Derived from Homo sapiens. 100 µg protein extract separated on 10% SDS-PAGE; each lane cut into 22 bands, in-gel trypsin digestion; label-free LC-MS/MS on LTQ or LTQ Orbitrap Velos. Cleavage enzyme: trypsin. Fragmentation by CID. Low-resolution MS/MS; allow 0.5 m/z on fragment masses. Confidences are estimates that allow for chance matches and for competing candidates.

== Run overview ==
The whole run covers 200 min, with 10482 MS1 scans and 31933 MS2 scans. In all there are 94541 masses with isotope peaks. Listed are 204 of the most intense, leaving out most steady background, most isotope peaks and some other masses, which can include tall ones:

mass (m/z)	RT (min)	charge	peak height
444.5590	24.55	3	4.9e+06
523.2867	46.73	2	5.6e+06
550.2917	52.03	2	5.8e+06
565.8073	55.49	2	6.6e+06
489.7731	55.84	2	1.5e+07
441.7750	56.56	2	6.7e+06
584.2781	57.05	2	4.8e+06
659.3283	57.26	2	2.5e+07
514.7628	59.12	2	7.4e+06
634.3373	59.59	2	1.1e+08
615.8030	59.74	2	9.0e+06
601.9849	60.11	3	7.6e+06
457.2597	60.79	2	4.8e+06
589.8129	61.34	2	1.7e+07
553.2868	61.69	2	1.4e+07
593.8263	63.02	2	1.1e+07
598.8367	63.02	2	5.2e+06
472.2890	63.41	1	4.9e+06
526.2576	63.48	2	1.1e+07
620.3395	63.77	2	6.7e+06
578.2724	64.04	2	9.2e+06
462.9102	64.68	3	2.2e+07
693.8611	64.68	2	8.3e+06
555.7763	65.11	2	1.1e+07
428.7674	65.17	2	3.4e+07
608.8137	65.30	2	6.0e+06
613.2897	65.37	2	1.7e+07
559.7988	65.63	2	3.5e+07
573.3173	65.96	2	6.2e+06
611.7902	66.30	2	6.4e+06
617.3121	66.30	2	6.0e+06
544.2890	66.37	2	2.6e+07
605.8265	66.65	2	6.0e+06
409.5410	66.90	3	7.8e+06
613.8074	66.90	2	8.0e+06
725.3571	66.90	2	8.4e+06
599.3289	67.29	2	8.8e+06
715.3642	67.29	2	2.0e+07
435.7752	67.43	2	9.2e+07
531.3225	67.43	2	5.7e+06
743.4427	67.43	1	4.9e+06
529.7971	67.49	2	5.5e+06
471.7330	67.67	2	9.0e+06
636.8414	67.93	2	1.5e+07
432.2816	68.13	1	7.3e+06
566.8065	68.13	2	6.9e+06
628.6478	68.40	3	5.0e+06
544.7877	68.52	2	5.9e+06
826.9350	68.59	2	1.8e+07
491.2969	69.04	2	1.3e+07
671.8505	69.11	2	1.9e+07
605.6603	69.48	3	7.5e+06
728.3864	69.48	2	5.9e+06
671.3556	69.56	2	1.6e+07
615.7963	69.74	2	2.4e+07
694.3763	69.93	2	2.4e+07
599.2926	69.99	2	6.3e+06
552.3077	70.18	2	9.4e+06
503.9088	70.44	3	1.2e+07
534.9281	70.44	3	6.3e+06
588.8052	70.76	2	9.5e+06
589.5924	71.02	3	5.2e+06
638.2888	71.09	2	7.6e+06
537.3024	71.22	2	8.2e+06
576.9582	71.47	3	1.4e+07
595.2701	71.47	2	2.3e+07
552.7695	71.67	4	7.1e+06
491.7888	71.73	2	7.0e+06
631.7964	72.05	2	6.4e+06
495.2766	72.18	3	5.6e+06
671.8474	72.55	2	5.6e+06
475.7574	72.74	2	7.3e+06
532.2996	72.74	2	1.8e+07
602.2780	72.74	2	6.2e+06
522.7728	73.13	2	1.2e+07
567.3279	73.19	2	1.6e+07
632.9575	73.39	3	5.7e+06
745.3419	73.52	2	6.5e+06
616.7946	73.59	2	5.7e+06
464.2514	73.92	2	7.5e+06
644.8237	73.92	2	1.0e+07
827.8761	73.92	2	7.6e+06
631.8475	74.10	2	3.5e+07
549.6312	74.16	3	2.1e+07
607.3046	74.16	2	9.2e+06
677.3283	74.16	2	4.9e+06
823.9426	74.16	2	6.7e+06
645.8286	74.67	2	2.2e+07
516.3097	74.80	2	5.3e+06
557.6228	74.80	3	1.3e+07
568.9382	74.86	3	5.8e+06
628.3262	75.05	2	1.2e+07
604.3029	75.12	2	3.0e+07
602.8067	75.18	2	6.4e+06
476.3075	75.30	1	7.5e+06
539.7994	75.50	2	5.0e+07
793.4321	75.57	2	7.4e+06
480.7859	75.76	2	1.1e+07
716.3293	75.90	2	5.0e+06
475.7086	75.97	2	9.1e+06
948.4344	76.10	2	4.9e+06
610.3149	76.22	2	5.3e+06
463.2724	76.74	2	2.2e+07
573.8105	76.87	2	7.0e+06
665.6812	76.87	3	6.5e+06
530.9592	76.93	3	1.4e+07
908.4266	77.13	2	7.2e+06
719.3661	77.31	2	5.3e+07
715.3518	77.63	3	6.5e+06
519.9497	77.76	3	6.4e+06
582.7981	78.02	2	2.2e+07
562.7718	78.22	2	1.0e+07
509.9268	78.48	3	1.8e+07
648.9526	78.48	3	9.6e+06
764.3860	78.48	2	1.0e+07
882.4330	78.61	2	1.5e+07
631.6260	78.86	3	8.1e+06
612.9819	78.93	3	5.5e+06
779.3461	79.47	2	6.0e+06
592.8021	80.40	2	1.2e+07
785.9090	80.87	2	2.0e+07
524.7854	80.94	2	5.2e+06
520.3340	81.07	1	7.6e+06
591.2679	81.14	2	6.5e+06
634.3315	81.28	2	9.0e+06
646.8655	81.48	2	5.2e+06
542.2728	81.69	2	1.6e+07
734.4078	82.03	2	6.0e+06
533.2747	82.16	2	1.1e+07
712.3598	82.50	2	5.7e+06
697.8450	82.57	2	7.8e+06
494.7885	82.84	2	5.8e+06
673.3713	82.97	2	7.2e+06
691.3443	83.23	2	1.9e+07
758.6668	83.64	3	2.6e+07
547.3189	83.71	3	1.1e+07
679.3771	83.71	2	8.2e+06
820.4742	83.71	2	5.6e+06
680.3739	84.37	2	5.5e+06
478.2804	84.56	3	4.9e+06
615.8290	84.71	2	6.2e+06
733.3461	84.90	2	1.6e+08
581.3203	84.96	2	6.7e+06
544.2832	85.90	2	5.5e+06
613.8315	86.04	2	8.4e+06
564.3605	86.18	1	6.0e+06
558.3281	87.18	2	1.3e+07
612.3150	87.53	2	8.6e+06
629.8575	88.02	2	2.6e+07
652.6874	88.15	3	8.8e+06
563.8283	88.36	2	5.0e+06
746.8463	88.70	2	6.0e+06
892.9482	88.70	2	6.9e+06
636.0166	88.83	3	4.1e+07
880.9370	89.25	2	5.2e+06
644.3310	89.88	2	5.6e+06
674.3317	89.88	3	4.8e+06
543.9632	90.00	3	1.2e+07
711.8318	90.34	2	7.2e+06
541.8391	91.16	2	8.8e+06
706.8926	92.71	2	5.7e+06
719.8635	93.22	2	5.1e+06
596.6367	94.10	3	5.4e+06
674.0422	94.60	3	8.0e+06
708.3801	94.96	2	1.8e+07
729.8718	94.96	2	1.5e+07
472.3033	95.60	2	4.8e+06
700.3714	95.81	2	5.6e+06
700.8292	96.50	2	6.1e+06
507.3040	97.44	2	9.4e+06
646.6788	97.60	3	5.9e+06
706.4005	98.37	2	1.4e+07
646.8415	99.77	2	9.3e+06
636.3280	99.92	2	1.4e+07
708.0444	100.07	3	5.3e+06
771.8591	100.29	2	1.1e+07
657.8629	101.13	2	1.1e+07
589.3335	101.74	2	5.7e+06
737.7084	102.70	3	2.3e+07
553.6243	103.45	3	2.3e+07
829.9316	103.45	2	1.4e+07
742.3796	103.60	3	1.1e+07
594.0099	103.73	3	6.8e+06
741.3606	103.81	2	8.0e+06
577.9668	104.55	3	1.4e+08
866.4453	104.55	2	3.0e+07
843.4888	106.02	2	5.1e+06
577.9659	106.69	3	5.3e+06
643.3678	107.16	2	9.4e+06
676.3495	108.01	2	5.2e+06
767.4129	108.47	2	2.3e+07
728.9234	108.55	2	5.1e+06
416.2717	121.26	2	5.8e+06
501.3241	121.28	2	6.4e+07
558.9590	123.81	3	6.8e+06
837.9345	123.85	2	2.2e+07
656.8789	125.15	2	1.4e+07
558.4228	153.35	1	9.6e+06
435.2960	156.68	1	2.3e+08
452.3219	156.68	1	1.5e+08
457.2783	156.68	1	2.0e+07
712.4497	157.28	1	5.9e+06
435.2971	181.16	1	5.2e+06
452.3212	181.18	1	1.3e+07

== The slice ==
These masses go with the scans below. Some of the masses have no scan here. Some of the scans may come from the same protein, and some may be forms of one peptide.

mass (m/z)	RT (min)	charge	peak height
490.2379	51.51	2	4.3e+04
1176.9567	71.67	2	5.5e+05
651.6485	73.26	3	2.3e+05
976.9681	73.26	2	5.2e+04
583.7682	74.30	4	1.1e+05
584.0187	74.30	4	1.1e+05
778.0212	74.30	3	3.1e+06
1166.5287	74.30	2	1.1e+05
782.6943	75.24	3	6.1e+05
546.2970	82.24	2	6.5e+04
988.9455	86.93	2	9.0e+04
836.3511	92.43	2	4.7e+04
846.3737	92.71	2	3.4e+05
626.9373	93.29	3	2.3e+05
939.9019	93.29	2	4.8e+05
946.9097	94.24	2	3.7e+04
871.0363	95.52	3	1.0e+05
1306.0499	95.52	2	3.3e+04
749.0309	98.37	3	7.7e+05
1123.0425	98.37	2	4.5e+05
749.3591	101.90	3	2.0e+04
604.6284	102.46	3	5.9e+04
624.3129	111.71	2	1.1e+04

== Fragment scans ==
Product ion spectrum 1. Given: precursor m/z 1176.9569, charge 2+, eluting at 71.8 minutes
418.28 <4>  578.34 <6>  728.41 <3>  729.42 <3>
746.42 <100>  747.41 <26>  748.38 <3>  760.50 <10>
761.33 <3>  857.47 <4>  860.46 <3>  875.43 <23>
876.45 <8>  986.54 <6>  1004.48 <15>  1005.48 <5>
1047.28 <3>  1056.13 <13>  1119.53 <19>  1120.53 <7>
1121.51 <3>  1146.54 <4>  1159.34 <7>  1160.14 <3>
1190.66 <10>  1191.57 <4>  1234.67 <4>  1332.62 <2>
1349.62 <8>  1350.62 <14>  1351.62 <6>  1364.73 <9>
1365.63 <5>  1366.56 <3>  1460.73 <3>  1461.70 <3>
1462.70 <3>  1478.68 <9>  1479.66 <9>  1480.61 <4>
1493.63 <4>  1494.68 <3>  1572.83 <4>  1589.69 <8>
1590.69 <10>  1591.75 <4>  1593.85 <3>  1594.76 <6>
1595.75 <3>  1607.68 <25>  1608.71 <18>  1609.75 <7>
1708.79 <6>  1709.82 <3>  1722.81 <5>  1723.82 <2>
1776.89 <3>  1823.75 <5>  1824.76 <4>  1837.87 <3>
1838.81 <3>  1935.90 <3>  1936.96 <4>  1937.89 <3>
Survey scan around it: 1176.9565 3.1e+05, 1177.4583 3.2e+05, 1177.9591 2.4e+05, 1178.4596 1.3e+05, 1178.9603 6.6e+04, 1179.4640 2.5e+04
Assignments: no assignments
Candidate: no reliable match

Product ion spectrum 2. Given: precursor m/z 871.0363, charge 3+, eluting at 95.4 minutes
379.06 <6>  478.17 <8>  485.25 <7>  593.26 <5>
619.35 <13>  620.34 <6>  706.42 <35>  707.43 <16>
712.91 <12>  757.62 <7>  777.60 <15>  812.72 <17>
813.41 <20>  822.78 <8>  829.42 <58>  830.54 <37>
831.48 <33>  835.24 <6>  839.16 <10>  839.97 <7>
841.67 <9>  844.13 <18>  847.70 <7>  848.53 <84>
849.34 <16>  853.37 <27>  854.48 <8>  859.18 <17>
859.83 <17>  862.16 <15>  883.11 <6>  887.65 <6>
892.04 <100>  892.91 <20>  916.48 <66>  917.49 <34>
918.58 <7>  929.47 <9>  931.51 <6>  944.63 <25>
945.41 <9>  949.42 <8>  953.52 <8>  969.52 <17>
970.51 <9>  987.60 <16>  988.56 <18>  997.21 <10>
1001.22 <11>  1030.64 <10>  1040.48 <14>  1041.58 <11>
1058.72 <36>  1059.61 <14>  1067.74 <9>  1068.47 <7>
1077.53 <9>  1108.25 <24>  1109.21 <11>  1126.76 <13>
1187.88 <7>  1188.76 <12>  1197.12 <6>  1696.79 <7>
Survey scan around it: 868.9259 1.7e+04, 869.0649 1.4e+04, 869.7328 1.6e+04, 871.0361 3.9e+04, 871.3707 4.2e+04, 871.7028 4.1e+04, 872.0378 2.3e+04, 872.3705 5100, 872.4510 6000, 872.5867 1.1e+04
Assignments: 379.06: b3, 478.17: b4, 593.26: b5, 619.35: y5, 620.34: y5 isotope, 706.42: b6, 707.43: b6 isotope, 712.91: b12++, 777.60: b13++, 829.42: y7, 830.54: y7 isotope, 848.53: b15++, 883.11: b16-H2O++, 887.65: y16-H2O++, 892.04: b16++, 916.48: y8, 917.49: y8 isotope, 944.63: y17-H2O++, 949.42: b8, 953.52: y17++, 969.52: y9-H2O, 970.51: y9-H2O isotope, 987.60: y9, 997.21: b18++, 1001.22: y18-H2O++, 1040.48: y10-H2O, 1041.58: y10-H2O isotope, 1058.72: y10, 1059.61: y10 isotope, 1067.74: y19++, 1108.25: y20-H2O++, 1126.76: b20++, 1197.12: y21++
Candidate: M(ox)AC(cam)VDINEC(cam)DEAEAASPLC(cam)VNAR
Match probability: 0.99

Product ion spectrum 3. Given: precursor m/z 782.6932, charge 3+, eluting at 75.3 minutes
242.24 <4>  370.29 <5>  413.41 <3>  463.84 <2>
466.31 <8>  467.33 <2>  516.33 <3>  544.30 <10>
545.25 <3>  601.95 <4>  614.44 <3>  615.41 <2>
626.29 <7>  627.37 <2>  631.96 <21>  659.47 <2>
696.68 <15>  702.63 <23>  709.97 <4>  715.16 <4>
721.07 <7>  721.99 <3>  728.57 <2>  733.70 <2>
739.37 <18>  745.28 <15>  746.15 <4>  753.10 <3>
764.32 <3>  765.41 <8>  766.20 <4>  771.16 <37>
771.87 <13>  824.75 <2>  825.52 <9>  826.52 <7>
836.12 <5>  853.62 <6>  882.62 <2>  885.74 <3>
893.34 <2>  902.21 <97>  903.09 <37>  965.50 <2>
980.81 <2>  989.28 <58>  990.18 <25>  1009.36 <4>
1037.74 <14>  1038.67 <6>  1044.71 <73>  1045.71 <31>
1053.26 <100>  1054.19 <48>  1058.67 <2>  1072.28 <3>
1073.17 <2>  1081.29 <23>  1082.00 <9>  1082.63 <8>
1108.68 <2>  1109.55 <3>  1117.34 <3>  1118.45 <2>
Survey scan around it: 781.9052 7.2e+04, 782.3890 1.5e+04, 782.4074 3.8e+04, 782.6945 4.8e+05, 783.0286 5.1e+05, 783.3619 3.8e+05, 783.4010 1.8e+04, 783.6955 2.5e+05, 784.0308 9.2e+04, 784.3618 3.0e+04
Assignments: 242.24: b2, 466.31: y4, 467.33: y4 isotope, 544.30: b4, 545.25: b4 isotope, 626.29: y5, 627.37: y5 isotope, 659.47: y11++, 696.68: b12++ or y18-H2O+++, 702.63: y18+++, 709.97: y12++, 739.37: y6, 745.28: y19+++, 853.62: y15++, 902.21: y16++, 989.28: y17++ or b17++, 1053.26: y18++, 1082.63: b10-H2O
Candidate: IQQC(pam)PGTETAEYQSLC(cam)PHGR
Match probability: 0.90

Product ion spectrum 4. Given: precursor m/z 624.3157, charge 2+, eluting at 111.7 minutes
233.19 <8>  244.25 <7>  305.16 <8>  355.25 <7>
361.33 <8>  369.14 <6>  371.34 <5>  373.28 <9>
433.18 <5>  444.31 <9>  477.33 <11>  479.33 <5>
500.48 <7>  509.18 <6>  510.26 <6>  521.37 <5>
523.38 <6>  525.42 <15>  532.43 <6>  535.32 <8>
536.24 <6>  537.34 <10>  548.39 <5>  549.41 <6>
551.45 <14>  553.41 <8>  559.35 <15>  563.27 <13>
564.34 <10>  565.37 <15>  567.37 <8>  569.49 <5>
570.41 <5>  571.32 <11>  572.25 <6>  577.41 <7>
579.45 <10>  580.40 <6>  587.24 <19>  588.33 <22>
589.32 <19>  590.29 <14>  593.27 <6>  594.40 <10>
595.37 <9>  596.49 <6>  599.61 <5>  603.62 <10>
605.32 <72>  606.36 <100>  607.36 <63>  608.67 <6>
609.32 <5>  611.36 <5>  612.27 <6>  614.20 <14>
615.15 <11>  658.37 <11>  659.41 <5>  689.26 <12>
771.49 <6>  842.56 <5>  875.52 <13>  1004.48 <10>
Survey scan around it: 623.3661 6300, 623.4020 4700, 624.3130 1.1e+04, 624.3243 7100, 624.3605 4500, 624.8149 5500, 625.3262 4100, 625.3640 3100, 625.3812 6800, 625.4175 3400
Assignments: 244.25: y2, 355.25: y3-H2O, 373.28: y3, 444.31: y4, 477.33: b4, 559.35: y5, 658.37: y6, 659.41: y6 isotope, 689.26: b6, 771.49: y7, 842.56: y8, 875.52: b8, 1004.48: b9
Candidate: (fo)-FTEAIVDAEPK
Match probability: 0.35
Other possibilities: another sequence or form (prob. 0.65)

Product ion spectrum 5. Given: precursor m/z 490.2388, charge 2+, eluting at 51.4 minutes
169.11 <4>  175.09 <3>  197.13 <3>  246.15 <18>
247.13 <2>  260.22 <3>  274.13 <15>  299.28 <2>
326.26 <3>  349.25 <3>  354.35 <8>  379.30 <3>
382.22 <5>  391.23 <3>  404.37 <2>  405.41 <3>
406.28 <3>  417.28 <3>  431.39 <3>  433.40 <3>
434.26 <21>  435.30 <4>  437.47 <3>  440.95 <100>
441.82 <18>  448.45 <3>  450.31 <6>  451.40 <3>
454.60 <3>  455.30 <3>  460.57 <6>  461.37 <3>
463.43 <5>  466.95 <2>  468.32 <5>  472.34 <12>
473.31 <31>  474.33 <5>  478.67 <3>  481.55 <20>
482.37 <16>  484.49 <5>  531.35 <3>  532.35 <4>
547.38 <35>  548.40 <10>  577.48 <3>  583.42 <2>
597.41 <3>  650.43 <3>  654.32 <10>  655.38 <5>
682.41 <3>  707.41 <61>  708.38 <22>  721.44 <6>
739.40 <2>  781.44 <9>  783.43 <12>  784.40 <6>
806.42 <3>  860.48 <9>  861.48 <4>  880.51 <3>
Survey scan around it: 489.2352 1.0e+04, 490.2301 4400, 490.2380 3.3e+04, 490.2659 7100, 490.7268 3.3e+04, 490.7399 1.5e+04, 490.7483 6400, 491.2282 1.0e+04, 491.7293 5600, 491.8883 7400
Assignments: 169.11: a2, 175.09: y1, 197.13: b2, 326.26: b3, 349.25: y2, 440.95: y7++, 450.31: y3, 481.55: p-H2O++, 597.41: y4, 654.32: y5, 655.38: y5 isotope, 783.43: y6, 784.40: y6 isotope, 880.51: y7
Candidate: VPEGFTC(pam)R
Match probability: 0.70
Other possibilities: another sequence or form (prob. 0.30)

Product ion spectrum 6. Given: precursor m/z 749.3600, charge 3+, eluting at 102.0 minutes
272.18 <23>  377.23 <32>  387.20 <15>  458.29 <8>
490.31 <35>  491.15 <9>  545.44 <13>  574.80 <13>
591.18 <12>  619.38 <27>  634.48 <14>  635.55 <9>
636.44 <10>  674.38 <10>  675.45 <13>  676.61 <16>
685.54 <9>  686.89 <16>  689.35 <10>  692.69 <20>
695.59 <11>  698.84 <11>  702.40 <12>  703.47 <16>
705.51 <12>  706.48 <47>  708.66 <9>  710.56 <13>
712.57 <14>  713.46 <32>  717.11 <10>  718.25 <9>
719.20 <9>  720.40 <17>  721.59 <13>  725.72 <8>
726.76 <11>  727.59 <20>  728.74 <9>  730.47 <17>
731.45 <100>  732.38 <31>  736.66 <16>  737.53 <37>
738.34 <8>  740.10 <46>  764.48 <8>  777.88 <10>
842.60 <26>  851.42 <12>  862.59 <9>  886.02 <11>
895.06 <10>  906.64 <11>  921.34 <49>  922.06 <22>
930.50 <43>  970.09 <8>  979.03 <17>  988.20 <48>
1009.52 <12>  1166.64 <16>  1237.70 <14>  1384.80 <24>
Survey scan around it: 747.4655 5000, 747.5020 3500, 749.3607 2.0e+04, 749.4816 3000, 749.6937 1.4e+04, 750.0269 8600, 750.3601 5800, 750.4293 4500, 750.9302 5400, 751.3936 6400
Assignments: 272.18: y2, 387.20: y3, 458.29: y4, 545.44: y5, 574.80: b12-H2O++, 619.38: b13++, 674.38: y6, 727.59: b15-H2O++, 736.66: b15++, 764.48: b8, 842.60: b17-H2O++, 851.42: b9 or b17++, 862.59: y8, 886.02: b18-H2O++, 895.06: b18++, 921.34: b19-H2O++, 930.50: b19++, 979.03: b20-H2O++, 988.20: b20++, 1009.52: y9, 1166.64: b12, 1237.70: b13, 1384.80: b14
Candidate: NPLGEGPVSN(deam)TVAFSTESADPR
Match probability: 0.65
Other possibilities: N(deam)PLGEGPVSNTVAFSTESADPR (prob. 0.15); another sequence or form (prob. 0.20)
Positional isomers that this scan does not fully resolve.

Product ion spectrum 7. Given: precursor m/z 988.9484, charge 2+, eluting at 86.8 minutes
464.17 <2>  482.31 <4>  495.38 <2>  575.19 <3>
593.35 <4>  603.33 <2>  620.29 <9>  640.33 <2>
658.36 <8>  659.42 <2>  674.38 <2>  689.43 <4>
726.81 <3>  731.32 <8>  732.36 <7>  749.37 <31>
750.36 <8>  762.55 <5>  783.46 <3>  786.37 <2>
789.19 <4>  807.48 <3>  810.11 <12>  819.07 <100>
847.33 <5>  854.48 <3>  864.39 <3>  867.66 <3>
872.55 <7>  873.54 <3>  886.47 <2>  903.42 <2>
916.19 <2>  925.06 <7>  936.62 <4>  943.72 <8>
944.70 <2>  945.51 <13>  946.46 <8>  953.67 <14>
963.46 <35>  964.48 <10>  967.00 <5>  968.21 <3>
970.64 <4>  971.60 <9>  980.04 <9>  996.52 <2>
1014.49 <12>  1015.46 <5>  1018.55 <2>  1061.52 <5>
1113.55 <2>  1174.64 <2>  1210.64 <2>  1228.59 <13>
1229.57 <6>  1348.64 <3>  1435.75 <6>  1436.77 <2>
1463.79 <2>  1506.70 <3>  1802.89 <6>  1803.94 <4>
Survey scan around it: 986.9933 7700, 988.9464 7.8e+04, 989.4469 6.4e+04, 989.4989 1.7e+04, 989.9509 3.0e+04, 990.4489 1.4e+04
Assignments: 603.33: y4-NH3, 620.29: y4, 726.81: y11++, 731.32: y5-H2O, 749.37: y5, 750.36: y5 isotope, 762.55: y12++, 786.37: b8, 810.11: y13-H2O++, 819.07: y13++, 847.33: y6-NH3, 864.39: y6, 925.06: y15++, 945.51: y7-H2O, 953.67: y16++, 963.46: y7, 964.48: y7 isotope, 980.04: p-H2O++, 996.52: b10-H2O, 1014.49: b10, 1015.46: b10 isotope, 1061.52: y8-NH3, 1113.55: b11, 1174.64: y9-NH3, 1210.64: b12-H2O, 1228.59: b12, 1229.57: b12 isotope, 1348.64: y10-NH3, 1506.70: y12-NH3, 1802.89: b16, 1803.94: b16 isotope
Candidate: AGPDLASC(pam)LDVDEC(cam)RER
Match probability: 0.75
Other possibilities: another sequence or form (prob. 0.25)

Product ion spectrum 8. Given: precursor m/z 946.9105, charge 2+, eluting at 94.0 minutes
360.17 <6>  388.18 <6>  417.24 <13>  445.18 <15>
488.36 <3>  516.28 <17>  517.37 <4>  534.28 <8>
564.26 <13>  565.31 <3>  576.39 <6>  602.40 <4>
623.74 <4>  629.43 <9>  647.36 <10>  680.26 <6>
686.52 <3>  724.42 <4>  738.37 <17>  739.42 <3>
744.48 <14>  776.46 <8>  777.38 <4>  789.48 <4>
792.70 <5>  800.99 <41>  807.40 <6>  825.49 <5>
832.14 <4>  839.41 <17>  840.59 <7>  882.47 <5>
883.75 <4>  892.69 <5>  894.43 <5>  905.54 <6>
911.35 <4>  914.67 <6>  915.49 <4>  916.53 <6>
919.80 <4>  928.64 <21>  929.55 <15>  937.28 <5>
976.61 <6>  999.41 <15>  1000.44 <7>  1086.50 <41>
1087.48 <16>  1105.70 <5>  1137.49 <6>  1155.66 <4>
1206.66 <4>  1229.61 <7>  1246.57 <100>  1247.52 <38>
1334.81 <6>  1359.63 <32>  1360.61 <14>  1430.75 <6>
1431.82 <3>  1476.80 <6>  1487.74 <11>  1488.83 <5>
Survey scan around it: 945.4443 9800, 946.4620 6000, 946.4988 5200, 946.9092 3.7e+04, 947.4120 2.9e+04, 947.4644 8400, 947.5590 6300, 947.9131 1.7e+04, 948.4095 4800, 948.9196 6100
Assignments: 360.17: y3, 388.18: b3-H2O, 417.24: y4, 445.18: b4-H2O, 516.28: b5-H2O, 517.37: b5-H2O isotope, 534.28: b5, 564.26: y5, 565.31: y5 isotope, 623.74: y10++, 629.43: b6-H2O, 647.36: b6, 680.26: y11++, 738.37: y6, 739.42: y6 isotope, 744.48: y13++, 789.48: b7-H2O, 800.99: y14++, 807.40: b7, 839.41: y7, 840.59: y7 isotope, 882.47: y15++, 894.43: b8, 999.41: y8, 1000.44: y8 isotope, 1086.50: y9, 1087.48: y9 isotope, 1137.49: b10-H2O, 1246.57: y10, 1247.52: y10 isotope, 1359.63: y11, 1360.61: y11 isotope, 1430.75: y12, 1431.82: y12 isotope, 1487.74: y13, 1488.83: y13 isotope
Candidate: EYLGAIC(cam)SC(cam)TC(pam)FGGQR
Match probability: 0.90

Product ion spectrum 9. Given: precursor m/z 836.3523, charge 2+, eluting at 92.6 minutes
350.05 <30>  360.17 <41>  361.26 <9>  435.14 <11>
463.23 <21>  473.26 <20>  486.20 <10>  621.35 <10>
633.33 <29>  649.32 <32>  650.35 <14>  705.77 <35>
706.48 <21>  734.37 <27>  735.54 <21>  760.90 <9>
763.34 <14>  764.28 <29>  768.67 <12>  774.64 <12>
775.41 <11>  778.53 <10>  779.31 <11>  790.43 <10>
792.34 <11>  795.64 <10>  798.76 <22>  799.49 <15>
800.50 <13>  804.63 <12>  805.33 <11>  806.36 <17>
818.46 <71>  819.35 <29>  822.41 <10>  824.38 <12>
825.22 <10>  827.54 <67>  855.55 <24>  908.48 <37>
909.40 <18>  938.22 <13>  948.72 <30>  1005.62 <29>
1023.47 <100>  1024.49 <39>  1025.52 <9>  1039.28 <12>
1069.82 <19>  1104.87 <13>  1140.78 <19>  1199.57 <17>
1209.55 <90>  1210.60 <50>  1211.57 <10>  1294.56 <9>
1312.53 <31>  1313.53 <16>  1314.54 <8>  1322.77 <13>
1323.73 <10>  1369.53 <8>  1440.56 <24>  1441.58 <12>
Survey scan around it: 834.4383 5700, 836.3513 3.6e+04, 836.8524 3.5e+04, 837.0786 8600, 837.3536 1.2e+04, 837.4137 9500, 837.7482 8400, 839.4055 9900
Assignments: 350.05: b3, 360.17: y4, 361.26: y4 isotope, 435.14: a4, 463.23: b4, 473.26: y5, 621.35: a5, 633.33: y6, 649.32: b5, 650.35: b5 isotope, 734.37: y7, 764.28: b6, 827.54: p-H2O++, 908.48: y8, 909.40: y8 isotope, 938.22: b7, 1023.47: y9, 1024.49: y9 isotope, 1039.28: b8, 1199.57: b9, 1209.55: y10, 1210.60: y10 isotope, 1294.56: b10-H2O, 1312.53: b10, 1313.53: b10 isotope, 1369.53: b11, 1440.56: b12, 1441.58: b12 isotope
Candidate: DSM(ox)IWDC(pam)TC(cam)IGAGR
Match probability: 0.90

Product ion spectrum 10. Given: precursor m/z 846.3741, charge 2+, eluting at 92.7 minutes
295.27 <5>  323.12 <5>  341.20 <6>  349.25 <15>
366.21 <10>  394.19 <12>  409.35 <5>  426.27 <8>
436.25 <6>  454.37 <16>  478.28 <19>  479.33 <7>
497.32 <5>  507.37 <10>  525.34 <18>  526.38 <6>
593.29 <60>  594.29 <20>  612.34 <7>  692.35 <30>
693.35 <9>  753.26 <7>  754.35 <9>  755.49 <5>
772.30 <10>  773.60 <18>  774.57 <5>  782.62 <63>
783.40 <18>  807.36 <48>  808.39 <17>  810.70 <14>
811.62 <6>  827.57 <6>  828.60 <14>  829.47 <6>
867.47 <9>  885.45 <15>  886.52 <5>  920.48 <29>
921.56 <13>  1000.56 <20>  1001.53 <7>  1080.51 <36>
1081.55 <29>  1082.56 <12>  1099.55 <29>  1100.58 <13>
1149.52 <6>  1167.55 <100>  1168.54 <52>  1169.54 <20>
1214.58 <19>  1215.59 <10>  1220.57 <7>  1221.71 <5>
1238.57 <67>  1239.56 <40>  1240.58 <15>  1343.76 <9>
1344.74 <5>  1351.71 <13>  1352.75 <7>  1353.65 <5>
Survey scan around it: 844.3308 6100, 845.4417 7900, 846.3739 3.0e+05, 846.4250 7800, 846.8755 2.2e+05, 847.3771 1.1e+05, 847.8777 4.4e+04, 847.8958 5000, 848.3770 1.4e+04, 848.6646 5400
Assignments: 323.12: b4-H2O, 341.20: b4, 349.25: y2, 426.27: a5, 436.25: b5-H2O, 454.37: b5, 478.28: y3, 479.33: y3 isotope, 497.32: a6, 507.37: b6-H2O, 525.34: b6, 526.38: b6 isotope, 593.29: y4, 594.29: y4 isotope, 612.34: b7, 692.35: y5, 693.35: y5 isotope, 754.35: b8-H2O, 755.49: b8-H2O isotope, 772.30: b8, 782.62: y13++, 807.36: y6, 808.39: y6 isotope, 867.47: b9-H2O, 885.45: b9, 886.52: b9 isotope, 920.48: y7, 921.56: y7 isotope, 1000.56: b10, 1001.53: b10 isotope, 1080.51: y8, 1099.55: b11, 1100.58: b11 isotope, 1149.52: y9-H2O, 1167.55: y9, 1168.54: y9 isotope, 1214.58: b12, 1215.59: b12 isotope, 1220.57: y10-H2O, 1221.71: y10-H2O isotope, 1238.57: y10, 1239.56: y10 isotope, 1343.76: b13, 1344.74: b13 isotope, 1351.71: y11, 1352.75: y11 isotope
Candidate: AGPDLASC(cam)LDVDEC(pam)R
Match probability: 0.75
Other possibilities: another sequence or form (prob. 0.25)

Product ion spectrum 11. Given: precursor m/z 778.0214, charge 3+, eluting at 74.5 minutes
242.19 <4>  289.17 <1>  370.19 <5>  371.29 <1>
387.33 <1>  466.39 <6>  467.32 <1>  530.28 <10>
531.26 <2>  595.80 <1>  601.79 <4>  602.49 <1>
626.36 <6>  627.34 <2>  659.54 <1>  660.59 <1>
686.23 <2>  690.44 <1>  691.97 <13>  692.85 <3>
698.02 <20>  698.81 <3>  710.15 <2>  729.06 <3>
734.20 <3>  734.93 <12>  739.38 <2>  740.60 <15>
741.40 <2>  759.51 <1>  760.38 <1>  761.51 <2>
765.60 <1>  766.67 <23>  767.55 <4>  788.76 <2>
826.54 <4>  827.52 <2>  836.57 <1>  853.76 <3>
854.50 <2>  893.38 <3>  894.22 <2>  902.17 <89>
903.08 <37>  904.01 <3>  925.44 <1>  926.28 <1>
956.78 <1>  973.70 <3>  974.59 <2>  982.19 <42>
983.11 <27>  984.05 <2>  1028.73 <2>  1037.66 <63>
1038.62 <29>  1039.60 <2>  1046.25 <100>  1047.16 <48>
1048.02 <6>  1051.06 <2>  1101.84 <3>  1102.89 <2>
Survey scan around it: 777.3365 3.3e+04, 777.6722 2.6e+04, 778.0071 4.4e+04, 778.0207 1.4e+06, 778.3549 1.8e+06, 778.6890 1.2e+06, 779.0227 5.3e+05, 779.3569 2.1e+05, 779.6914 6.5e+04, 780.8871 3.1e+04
Against scan 3, this peptide measures about 14.02 Da lighter. Shared peaks include that scan's b2, y4, y5, y6, y12++ and y16++. Shifted by that mass, divided by the ion's charge: that scan's b4 to 530.28, y18++ to 1046.25, y18+++ to 698.02, y19+++ to 740.60.
Assignments: 242.19: b2, 466.39: y4, 467.32: y4 isotope, 530.28: b4, 531.26: b4 isotope, 626.36: y5, 691.97: y18-H2O+++ or y18-NH3+++, 698.02: y18+++, 710.15: y12++, 739.38: y6, 740.60: y19+++, 826.54: y7, 827.52: y7 isotope, 902.17: y16++, 982.19: y17++, 1046.25: y18++, 1051.06: b18++
Candidate: IQQC(cam)PGTETAEYQSLC(cam)PHGR
Match probability: 0.99

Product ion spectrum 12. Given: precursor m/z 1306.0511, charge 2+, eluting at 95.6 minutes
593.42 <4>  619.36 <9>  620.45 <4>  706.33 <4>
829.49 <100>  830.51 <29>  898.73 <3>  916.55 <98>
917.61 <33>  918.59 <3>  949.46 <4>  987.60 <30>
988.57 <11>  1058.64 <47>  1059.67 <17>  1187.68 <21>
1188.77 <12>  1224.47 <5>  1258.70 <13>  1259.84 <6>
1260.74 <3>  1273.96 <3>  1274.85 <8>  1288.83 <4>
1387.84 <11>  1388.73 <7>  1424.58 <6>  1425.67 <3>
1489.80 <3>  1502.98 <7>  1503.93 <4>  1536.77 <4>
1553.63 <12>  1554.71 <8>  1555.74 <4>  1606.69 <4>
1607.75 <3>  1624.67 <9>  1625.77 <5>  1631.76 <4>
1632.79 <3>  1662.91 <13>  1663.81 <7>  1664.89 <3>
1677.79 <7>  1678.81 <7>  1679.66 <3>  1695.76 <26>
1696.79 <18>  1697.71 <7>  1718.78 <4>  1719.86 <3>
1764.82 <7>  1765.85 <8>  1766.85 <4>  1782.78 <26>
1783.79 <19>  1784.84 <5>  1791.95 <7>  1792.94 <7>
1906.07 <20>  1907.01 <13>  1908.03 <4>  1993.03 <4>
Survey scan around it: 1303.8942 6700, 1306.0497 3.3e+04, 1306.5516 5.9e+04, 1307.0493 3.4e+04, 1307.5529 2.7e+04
Same neutral mass as scan 2, in a different charge state and at about the same time. The peaks in common include that scan's b5, b6, b8, y5, y7, y8, y9 and y10.
Assignments: 593.42: b5, 619.36: y5, 620.45: y5 isotope, 706.33: b6, 829.49: y7, 830.51: y7 isotope, 916.55: y8, 917.61: y8 isotope, 949.46: b8, 987.60: y9, 988.57: y9 isotope, 1058.64: y10, 1059.67: y10 isotope, 1187.68: y11, 1188.77: y11 isotope, 1224.47: b10, 1258.70: y12, 1259.84: y12 isotope, 1387.84: y13, 1388.73: y13 isotope, 1424.58: b12, 1425.67: b12 isotope, 1553.63: b13, 1554.71: b13 isotope, 1606.69: b14-H2O, 1624.67: b14, 1625.77: b14 isotope, 1662.91: y15, 1663.81: y15 isotope, 1677.79: b15-H2O, 1695.76: b15, 1696.79: b15 isotope, 1764.82: b16-H2O, 1782.78: b16, 1783.79: b16 isotope, 1791.95: y16, 1792.94: y16 isotope, 1906.07: y17, 1907.01: y17 isotope, 1993.03: b18
Candidate: M(ox)AC(cam)VDINEC(cam)DEAEAASPLC(cam)VNAR
Match probability: 0.99

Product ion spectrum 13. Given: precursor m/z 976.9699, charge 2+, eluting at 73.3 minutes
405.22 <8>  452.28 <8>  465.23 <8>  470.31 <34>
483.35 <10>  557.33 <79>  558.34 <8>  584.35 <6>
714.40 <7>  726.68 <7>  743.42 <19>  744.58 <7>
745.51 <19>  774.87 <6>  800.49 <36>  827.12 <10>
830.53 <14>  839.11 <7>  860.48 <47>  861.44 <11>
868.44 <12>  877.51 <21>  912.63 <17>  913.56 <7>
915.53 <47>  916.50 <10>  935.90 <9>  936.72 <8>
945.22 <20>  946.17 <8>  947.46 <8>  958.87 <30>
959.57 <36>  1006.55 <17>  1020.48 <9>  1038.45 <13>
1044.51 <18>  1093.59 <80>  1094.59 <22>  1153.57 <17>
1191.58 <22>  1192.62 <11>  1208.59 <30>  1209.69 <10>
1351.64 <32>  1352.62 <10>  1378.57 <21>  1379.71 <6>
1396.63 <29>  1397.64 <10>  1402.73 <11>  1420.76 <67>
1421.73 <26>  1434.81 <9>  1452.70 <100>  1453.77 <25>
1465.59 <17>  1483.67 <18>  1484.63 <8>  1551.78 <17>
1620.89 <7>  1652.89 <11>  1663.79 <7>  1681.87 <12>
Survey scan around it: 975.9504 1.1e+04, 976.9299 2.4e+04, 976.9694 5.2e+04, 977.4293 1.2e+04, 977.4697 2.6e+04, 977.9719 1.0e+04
Assignments: 405.22: b3, 465.23: b8-H2O++, 745.51: b6, 774.87: y14++, 839.11: y15++, 860.48: b7, 861.44: b7 isotope, 947.46: b8, 1006.55: y9, 1044.51: b9, 1093.59: y10, 1094.59: y10 isotope, 1191.58: y11-NH3, 1192.62: y11-NH3 isotope, 1208.59: y11, 1209.69: y11 isotope, 1402.73: y13-H2O, 1420.76: y13, 1421.73: y13 isotope, 1620.89: b14
Candidate: YIQKPDN(deam)SPC(cam)SITDSVK
Match probability: 0.99

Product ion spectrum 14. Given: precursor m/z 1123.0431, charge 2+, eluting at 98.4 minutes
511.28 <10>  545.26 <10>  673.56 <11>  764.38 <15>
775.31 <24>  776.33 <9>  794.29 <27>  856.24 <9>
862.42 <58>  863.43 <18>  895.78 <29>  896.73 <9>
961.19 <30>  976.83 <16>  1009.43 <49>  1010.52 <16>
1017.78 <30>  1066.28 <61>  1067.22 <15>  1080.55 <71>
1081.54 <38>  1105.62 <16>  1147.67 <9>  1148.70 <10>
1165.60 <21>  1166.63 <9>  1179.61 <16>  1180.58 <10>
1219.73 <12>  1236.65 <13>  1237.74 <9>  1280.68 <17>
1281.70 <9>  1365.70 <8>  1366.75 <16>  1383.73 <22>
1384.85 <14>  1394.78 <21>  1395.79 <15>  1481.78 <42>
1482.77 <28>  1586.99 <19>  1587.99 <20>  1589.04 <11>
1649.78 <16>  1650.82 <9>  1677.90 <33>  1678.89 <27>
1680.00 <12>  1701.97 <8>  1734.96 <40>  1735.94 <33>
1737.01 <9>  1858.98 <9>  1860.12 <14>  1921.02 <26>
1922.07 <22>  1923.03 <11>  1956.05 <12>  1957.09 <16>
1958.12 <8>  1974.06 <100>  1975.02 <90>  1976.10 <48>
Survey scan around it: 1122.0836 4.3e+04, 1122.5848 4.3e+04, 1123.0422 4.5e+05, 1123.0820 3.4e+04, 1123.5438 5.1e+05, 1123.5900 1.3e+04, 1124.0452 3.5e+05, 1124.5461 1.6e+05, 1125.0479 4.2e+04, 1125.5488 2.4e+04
Assignments: 511.28: b5, 545.26: y5, 764.38: b8, 775.31: y7, 776.33: y7 isotope, 862.42: y8, 863.43: y8 isotope, 961.19: y19++, 1009.43: y9, 1010.52: y9 isotope, 1017.78: y20++, 1066.28: y21++, 1080.55: y10, 1081.54: y10 isotope, 1147.67: b12-H2O, 1148.70: b12-NH3, 1165.60: b12, 1166.63: b12 isotope, 1179.61: y11, 1180.58: y11 isotope, 1219.73: b13-NH3, 1236.65: b13, 1237.74: b13 isotope, 1280.68: y12, 1281.70: y12 isotope, 1365.70: b14-H2O, 1366.75: b14-NH3, 1383.73: b14, 1384.85: b14 isotope, 1394.78: y13, 1395.79: y13 isotope, 1481.78: y14, 1482.77: y14 isotope, 1677.90: y16, 1678.89: y16 isotope, 1734.96: y17, 1735.94: y17 isotope, 1858.98: b19, 1921.02: y19, 1922.07: y19 isotope, 1956.05: b20-H2O, 1974.06: b20, 1975.02: b20 isotope
Candidate: NPLGEGPVSNTVAFSTESADPR
Match probability: 0.99

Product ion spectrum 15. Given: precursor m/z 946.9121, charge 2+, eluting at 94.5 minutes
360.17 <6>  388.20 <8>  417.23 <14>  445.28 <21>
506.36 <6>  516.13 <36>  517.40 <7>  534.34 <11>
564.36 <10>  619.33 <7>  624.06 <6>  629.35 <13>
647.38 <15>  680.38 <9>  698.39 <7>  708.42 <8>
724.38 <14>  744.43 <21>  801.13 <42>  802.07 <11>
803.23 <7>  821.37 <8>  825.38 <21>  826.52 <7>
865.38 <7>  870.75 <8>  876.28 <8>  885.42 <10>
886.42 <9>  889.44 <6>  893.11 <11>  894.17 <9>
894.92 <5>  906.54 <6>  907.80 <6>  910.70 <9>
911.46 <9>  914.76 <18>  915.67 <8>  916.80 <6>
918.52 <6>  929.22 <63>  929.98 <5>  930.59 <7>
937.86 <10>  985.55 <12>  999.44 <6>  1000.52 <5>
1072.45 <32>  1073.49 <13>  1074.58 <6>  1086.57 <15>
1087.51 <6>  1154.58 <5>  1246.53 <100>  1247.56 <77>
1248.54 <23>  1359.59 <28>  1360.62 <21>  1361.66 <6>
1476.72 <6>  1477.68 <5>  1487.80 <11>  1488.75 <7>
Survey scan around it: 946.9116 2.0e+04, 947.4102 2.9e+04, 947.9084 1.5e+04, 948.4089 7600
Same precursor as scan 8 and at about the same time. A modification may sit on another residue here, which would move the fragments between the two sites. Recurring here: scan 8's y4, y5, y10, y11, y11++, y13, y13++ and y14++.
Assignments: 360.17: y3, 388.20: b3-H2O, 417.23: y4, 445.28: b4-H2O, 506.36: a5, 534.34: b5, 564.36: y5, 619.33: a6, 629.35: b6-H2O, 647.38: b6, 680.38: y11++, 724.38: y6, 744.43: y13++, 801.13: y14++, 821.37: b7, 825.38: y7, 826.52: y7 isotope, 937.86: p-H2O++, 985.55: y8, 1072.45: y9, 1073.49: y9 isotope, 1246.53: y10, 1247.56: y10 isotope, 1359.59: y11, 1360.62: y11 isotope, 1476.72: b12, 1477.68: b12 isotope, 1487.80: y13, 1488.75: y13 isotope
Candidate: EYLGAIC(pam)SC(cam)TC(cam)FGGQR
Match probability: 0.90

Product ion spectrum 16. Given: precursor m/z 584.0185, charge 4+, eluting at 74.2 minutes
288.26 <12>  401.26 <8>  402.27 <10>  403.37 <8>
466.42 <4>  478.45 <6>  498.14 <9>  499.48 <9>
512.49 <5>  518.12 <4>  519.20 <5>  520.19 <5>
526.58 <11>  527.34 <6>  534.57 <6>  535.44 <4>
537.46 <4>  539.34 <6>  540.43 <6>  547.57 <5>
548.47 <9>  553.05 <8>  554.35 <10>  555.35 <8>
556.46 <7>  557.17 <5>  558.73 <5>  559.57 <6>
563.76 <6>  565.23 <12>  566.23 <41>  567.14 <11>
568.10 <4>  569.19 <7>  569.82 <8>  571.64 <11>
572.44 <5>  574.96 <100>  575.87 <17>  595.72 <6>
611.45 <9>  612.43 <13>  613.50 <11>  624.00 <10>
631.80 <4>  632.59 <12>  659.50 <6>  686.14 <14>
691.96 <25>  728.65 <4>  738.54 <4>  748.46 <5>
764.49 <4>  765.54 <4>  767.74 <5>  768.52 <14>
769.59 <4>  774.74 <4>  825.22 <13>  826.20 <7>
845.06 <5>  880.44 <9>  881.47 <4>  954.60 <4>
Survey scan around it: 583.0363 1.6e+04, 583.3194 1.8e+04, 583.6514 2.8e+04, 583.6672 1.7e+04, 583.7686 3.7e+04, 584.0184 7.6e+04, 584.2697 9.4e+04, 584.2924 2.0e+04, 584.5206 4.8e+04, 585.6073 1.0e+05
Assignments: 624.00: y10++, 659.50: y11++, 825.22: y14++, 954.60: y8
Candidate: IQQC(cam)PGTETAEYQSLC(cam)PHGR at M+1
Match probability: 0.70
Other possibilities: another sequence or form (prob. 0.30)

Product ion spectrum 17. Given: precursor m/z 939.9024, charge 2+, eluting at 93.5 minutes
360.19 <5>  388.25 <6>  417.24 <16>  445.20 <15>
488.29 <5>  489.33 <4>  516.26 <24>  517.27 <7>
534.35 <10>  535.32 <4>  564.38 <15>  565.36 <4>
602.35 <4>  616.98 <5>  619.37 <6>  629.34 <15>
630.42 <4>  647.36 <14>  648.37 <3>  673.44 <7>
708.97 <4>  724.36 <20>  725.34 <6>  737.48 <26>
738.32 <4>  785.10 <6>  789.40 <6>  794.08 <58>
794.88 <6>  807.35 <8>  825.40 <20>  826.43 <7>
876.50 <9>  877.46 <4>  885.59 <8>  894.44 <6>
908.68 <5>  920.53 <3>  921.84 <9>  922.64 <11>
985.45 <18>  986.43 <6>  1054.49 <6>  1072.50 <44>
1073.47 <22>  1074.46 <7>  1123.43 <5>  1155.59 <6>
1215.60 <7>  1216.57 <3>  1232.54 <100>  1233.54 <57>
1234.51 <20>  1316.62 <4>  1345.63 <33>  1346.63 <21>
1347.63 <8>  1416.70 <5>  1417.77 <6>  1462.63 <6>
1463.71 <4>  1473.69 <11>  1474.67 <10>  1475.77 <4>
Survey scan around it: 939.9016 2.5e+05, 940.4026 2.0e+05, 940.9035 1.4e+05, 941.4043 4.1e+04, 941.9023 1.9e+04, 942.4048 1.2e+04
Against scan 8, this peptide measures about 14.02 Da lighter. Recurring here: that scan's b5, b6, b7, b8, y3, y4 and y5. Moved by the same mass: that scan's y6 to 724.36, y7 to 825.40, y8 to 985.45, y9 to 1072.50, y10 to 1232.54.
Assignments: 360.19: y3, 388.25: b3-H2O, 417.24: y4, 445.20: b4-H2O, 516.26: b5-H2O, 534.35: b5, 535.32: b5 isotope, 564.38: y5, 565.36: y5 isotope, 616.98: y10++, 619.37: a6, 629.34: b6-H2O, 630.42: b6-H2O isotope, 647.36: b6, 648.37: b6 isotope, 673.44: y11++, 708.97: y12++, 724.36: y6, 725.34: y6 isotope, 737.48: y13++, 789.40: b7-H2O, 794.08: y14++, 807.35: b7, 825.40: y7, 826.43: y7 isotope, 876.50: b8-H2O, 894.44: b8, 985.45: y8, 986.43: y8 isotope, 1072.50: y9, 1073.47: y9 isotope, 1155.59: b10, 1232.54: y10, 1233.54: y10 isotope, 1345.63: y11, 1346.63: y11 isotope, 1416.70: y12, 1417.77: y12 isotope, 1462.63: b12, 1463.71: b12 isotope, 1473.69: y13, 1474.67: y13 isotope
Candidate: EYLGAIC(cam)SC(cam)TC(cam)FGGQR
Match probability: 0.99

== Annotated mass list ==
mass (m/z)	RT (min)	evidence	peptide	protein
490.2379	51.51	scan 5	VPEGFTC(pam)R (uncertain)	LTBP4, if the peptide is right
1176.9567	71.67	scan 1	unassigned	-
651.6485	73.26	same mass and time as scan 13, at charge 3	YIQKPDN(deam)SPC(cam)SITDSVK	ABI3BP
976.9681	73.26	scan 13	YIQKPDN(deam)SPC(cam)SITDSVK	ABI3BP
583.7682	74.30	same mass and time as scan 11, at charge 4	IQQC(cam)PGTETAEYQSLC(cam)PHGR	LTBP4
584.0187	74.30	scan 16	IQQC(cam)PGTETAEYQSLC(cam)PHGR at M+1 (uncertain)	LTBP4, if the peptide is right
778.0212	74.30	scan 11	IQQC(cam)PGTETAEYQSLC(cam)PHGR	LTBP4
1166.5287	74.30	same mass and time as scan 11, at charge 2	IQQC(cam)PGTETAEYQSLC(cam)PHGR	LTBP4
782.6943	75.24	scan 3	IQQC(pam)PGTETAEYQSLC(cam)PHGR	LTBP4
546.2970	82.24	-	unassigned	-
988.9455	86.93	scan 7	AGPDLASC(pam)LDVDEC(cam)RER (uncertain)	LTBP4, if the peptide is right
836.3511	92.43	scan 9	DSM(ox)IWDC(pam)TC(cam)IGAGR	FN1
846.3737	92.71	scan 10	AGPDLASC(cam)LDVDEC(pam)R (uncertain)	LTBP4, if the peptide is right
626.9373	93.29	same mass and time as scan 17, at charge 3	EYLGAIC(cam)SC(cam)TC(cam)FGGQR	FN1
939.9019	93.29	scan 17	EYLGAIC(cam)SC(cam)TC(cam)FGGQR	FN1
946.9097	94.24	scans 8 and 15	EYLGAIC(pam)SC(cam)TC(cam)FGGQR	FN1
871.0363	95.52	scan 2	M(ox)AC(cam)VDINEC(cam)DEAEAASPLC(cam)VNAR	LTBP4
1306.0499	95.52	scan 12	M(ox)AC(cam)VDINEC(cam)DEAEAASPLC(cam)VNAR	LTBP4
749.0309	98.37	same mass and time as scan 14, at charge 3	NPLGEGPVSNTVAFSTESADPR	ABI3BP
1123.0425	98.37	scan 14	NPLGEGPVSNTVAFSTESADPR	ABI3BP
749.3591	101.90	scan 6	NPLGEGPVSN(deam)TVAFSTESADPR (site uncertain)	ABI3BP
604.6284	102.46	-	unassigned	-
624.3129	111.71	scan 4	(fo)-FTEAIVDAEPK (only a guess)	ABI3BP, if the peptide is right

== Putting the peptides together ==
- Scans 2, 3, 11 and 12: 2 peptides of Latent-transforming growth factor beta-binding protein 4 (LTBP4, Q8N2S1). These scans cover residues 1220-1239 and 1570-1592 of its 1624 residues. Scans 5, 7, 10 and 16 may belong here too.
- Scans 6, 13 and 14: 2 peptides of Target of Nesh-SH3 (ABI3BP, Q7Z7G0). These scans cover residues 798-814 and 908-929 of its 1068 residues. Scan 4 may belong here too.
- Scans 8, 9, 15 and 17: 2 peptides of Fibronectin (FN1, P02751). These scans cover residues 117-130 and 2402-2417 of its 2477 residues.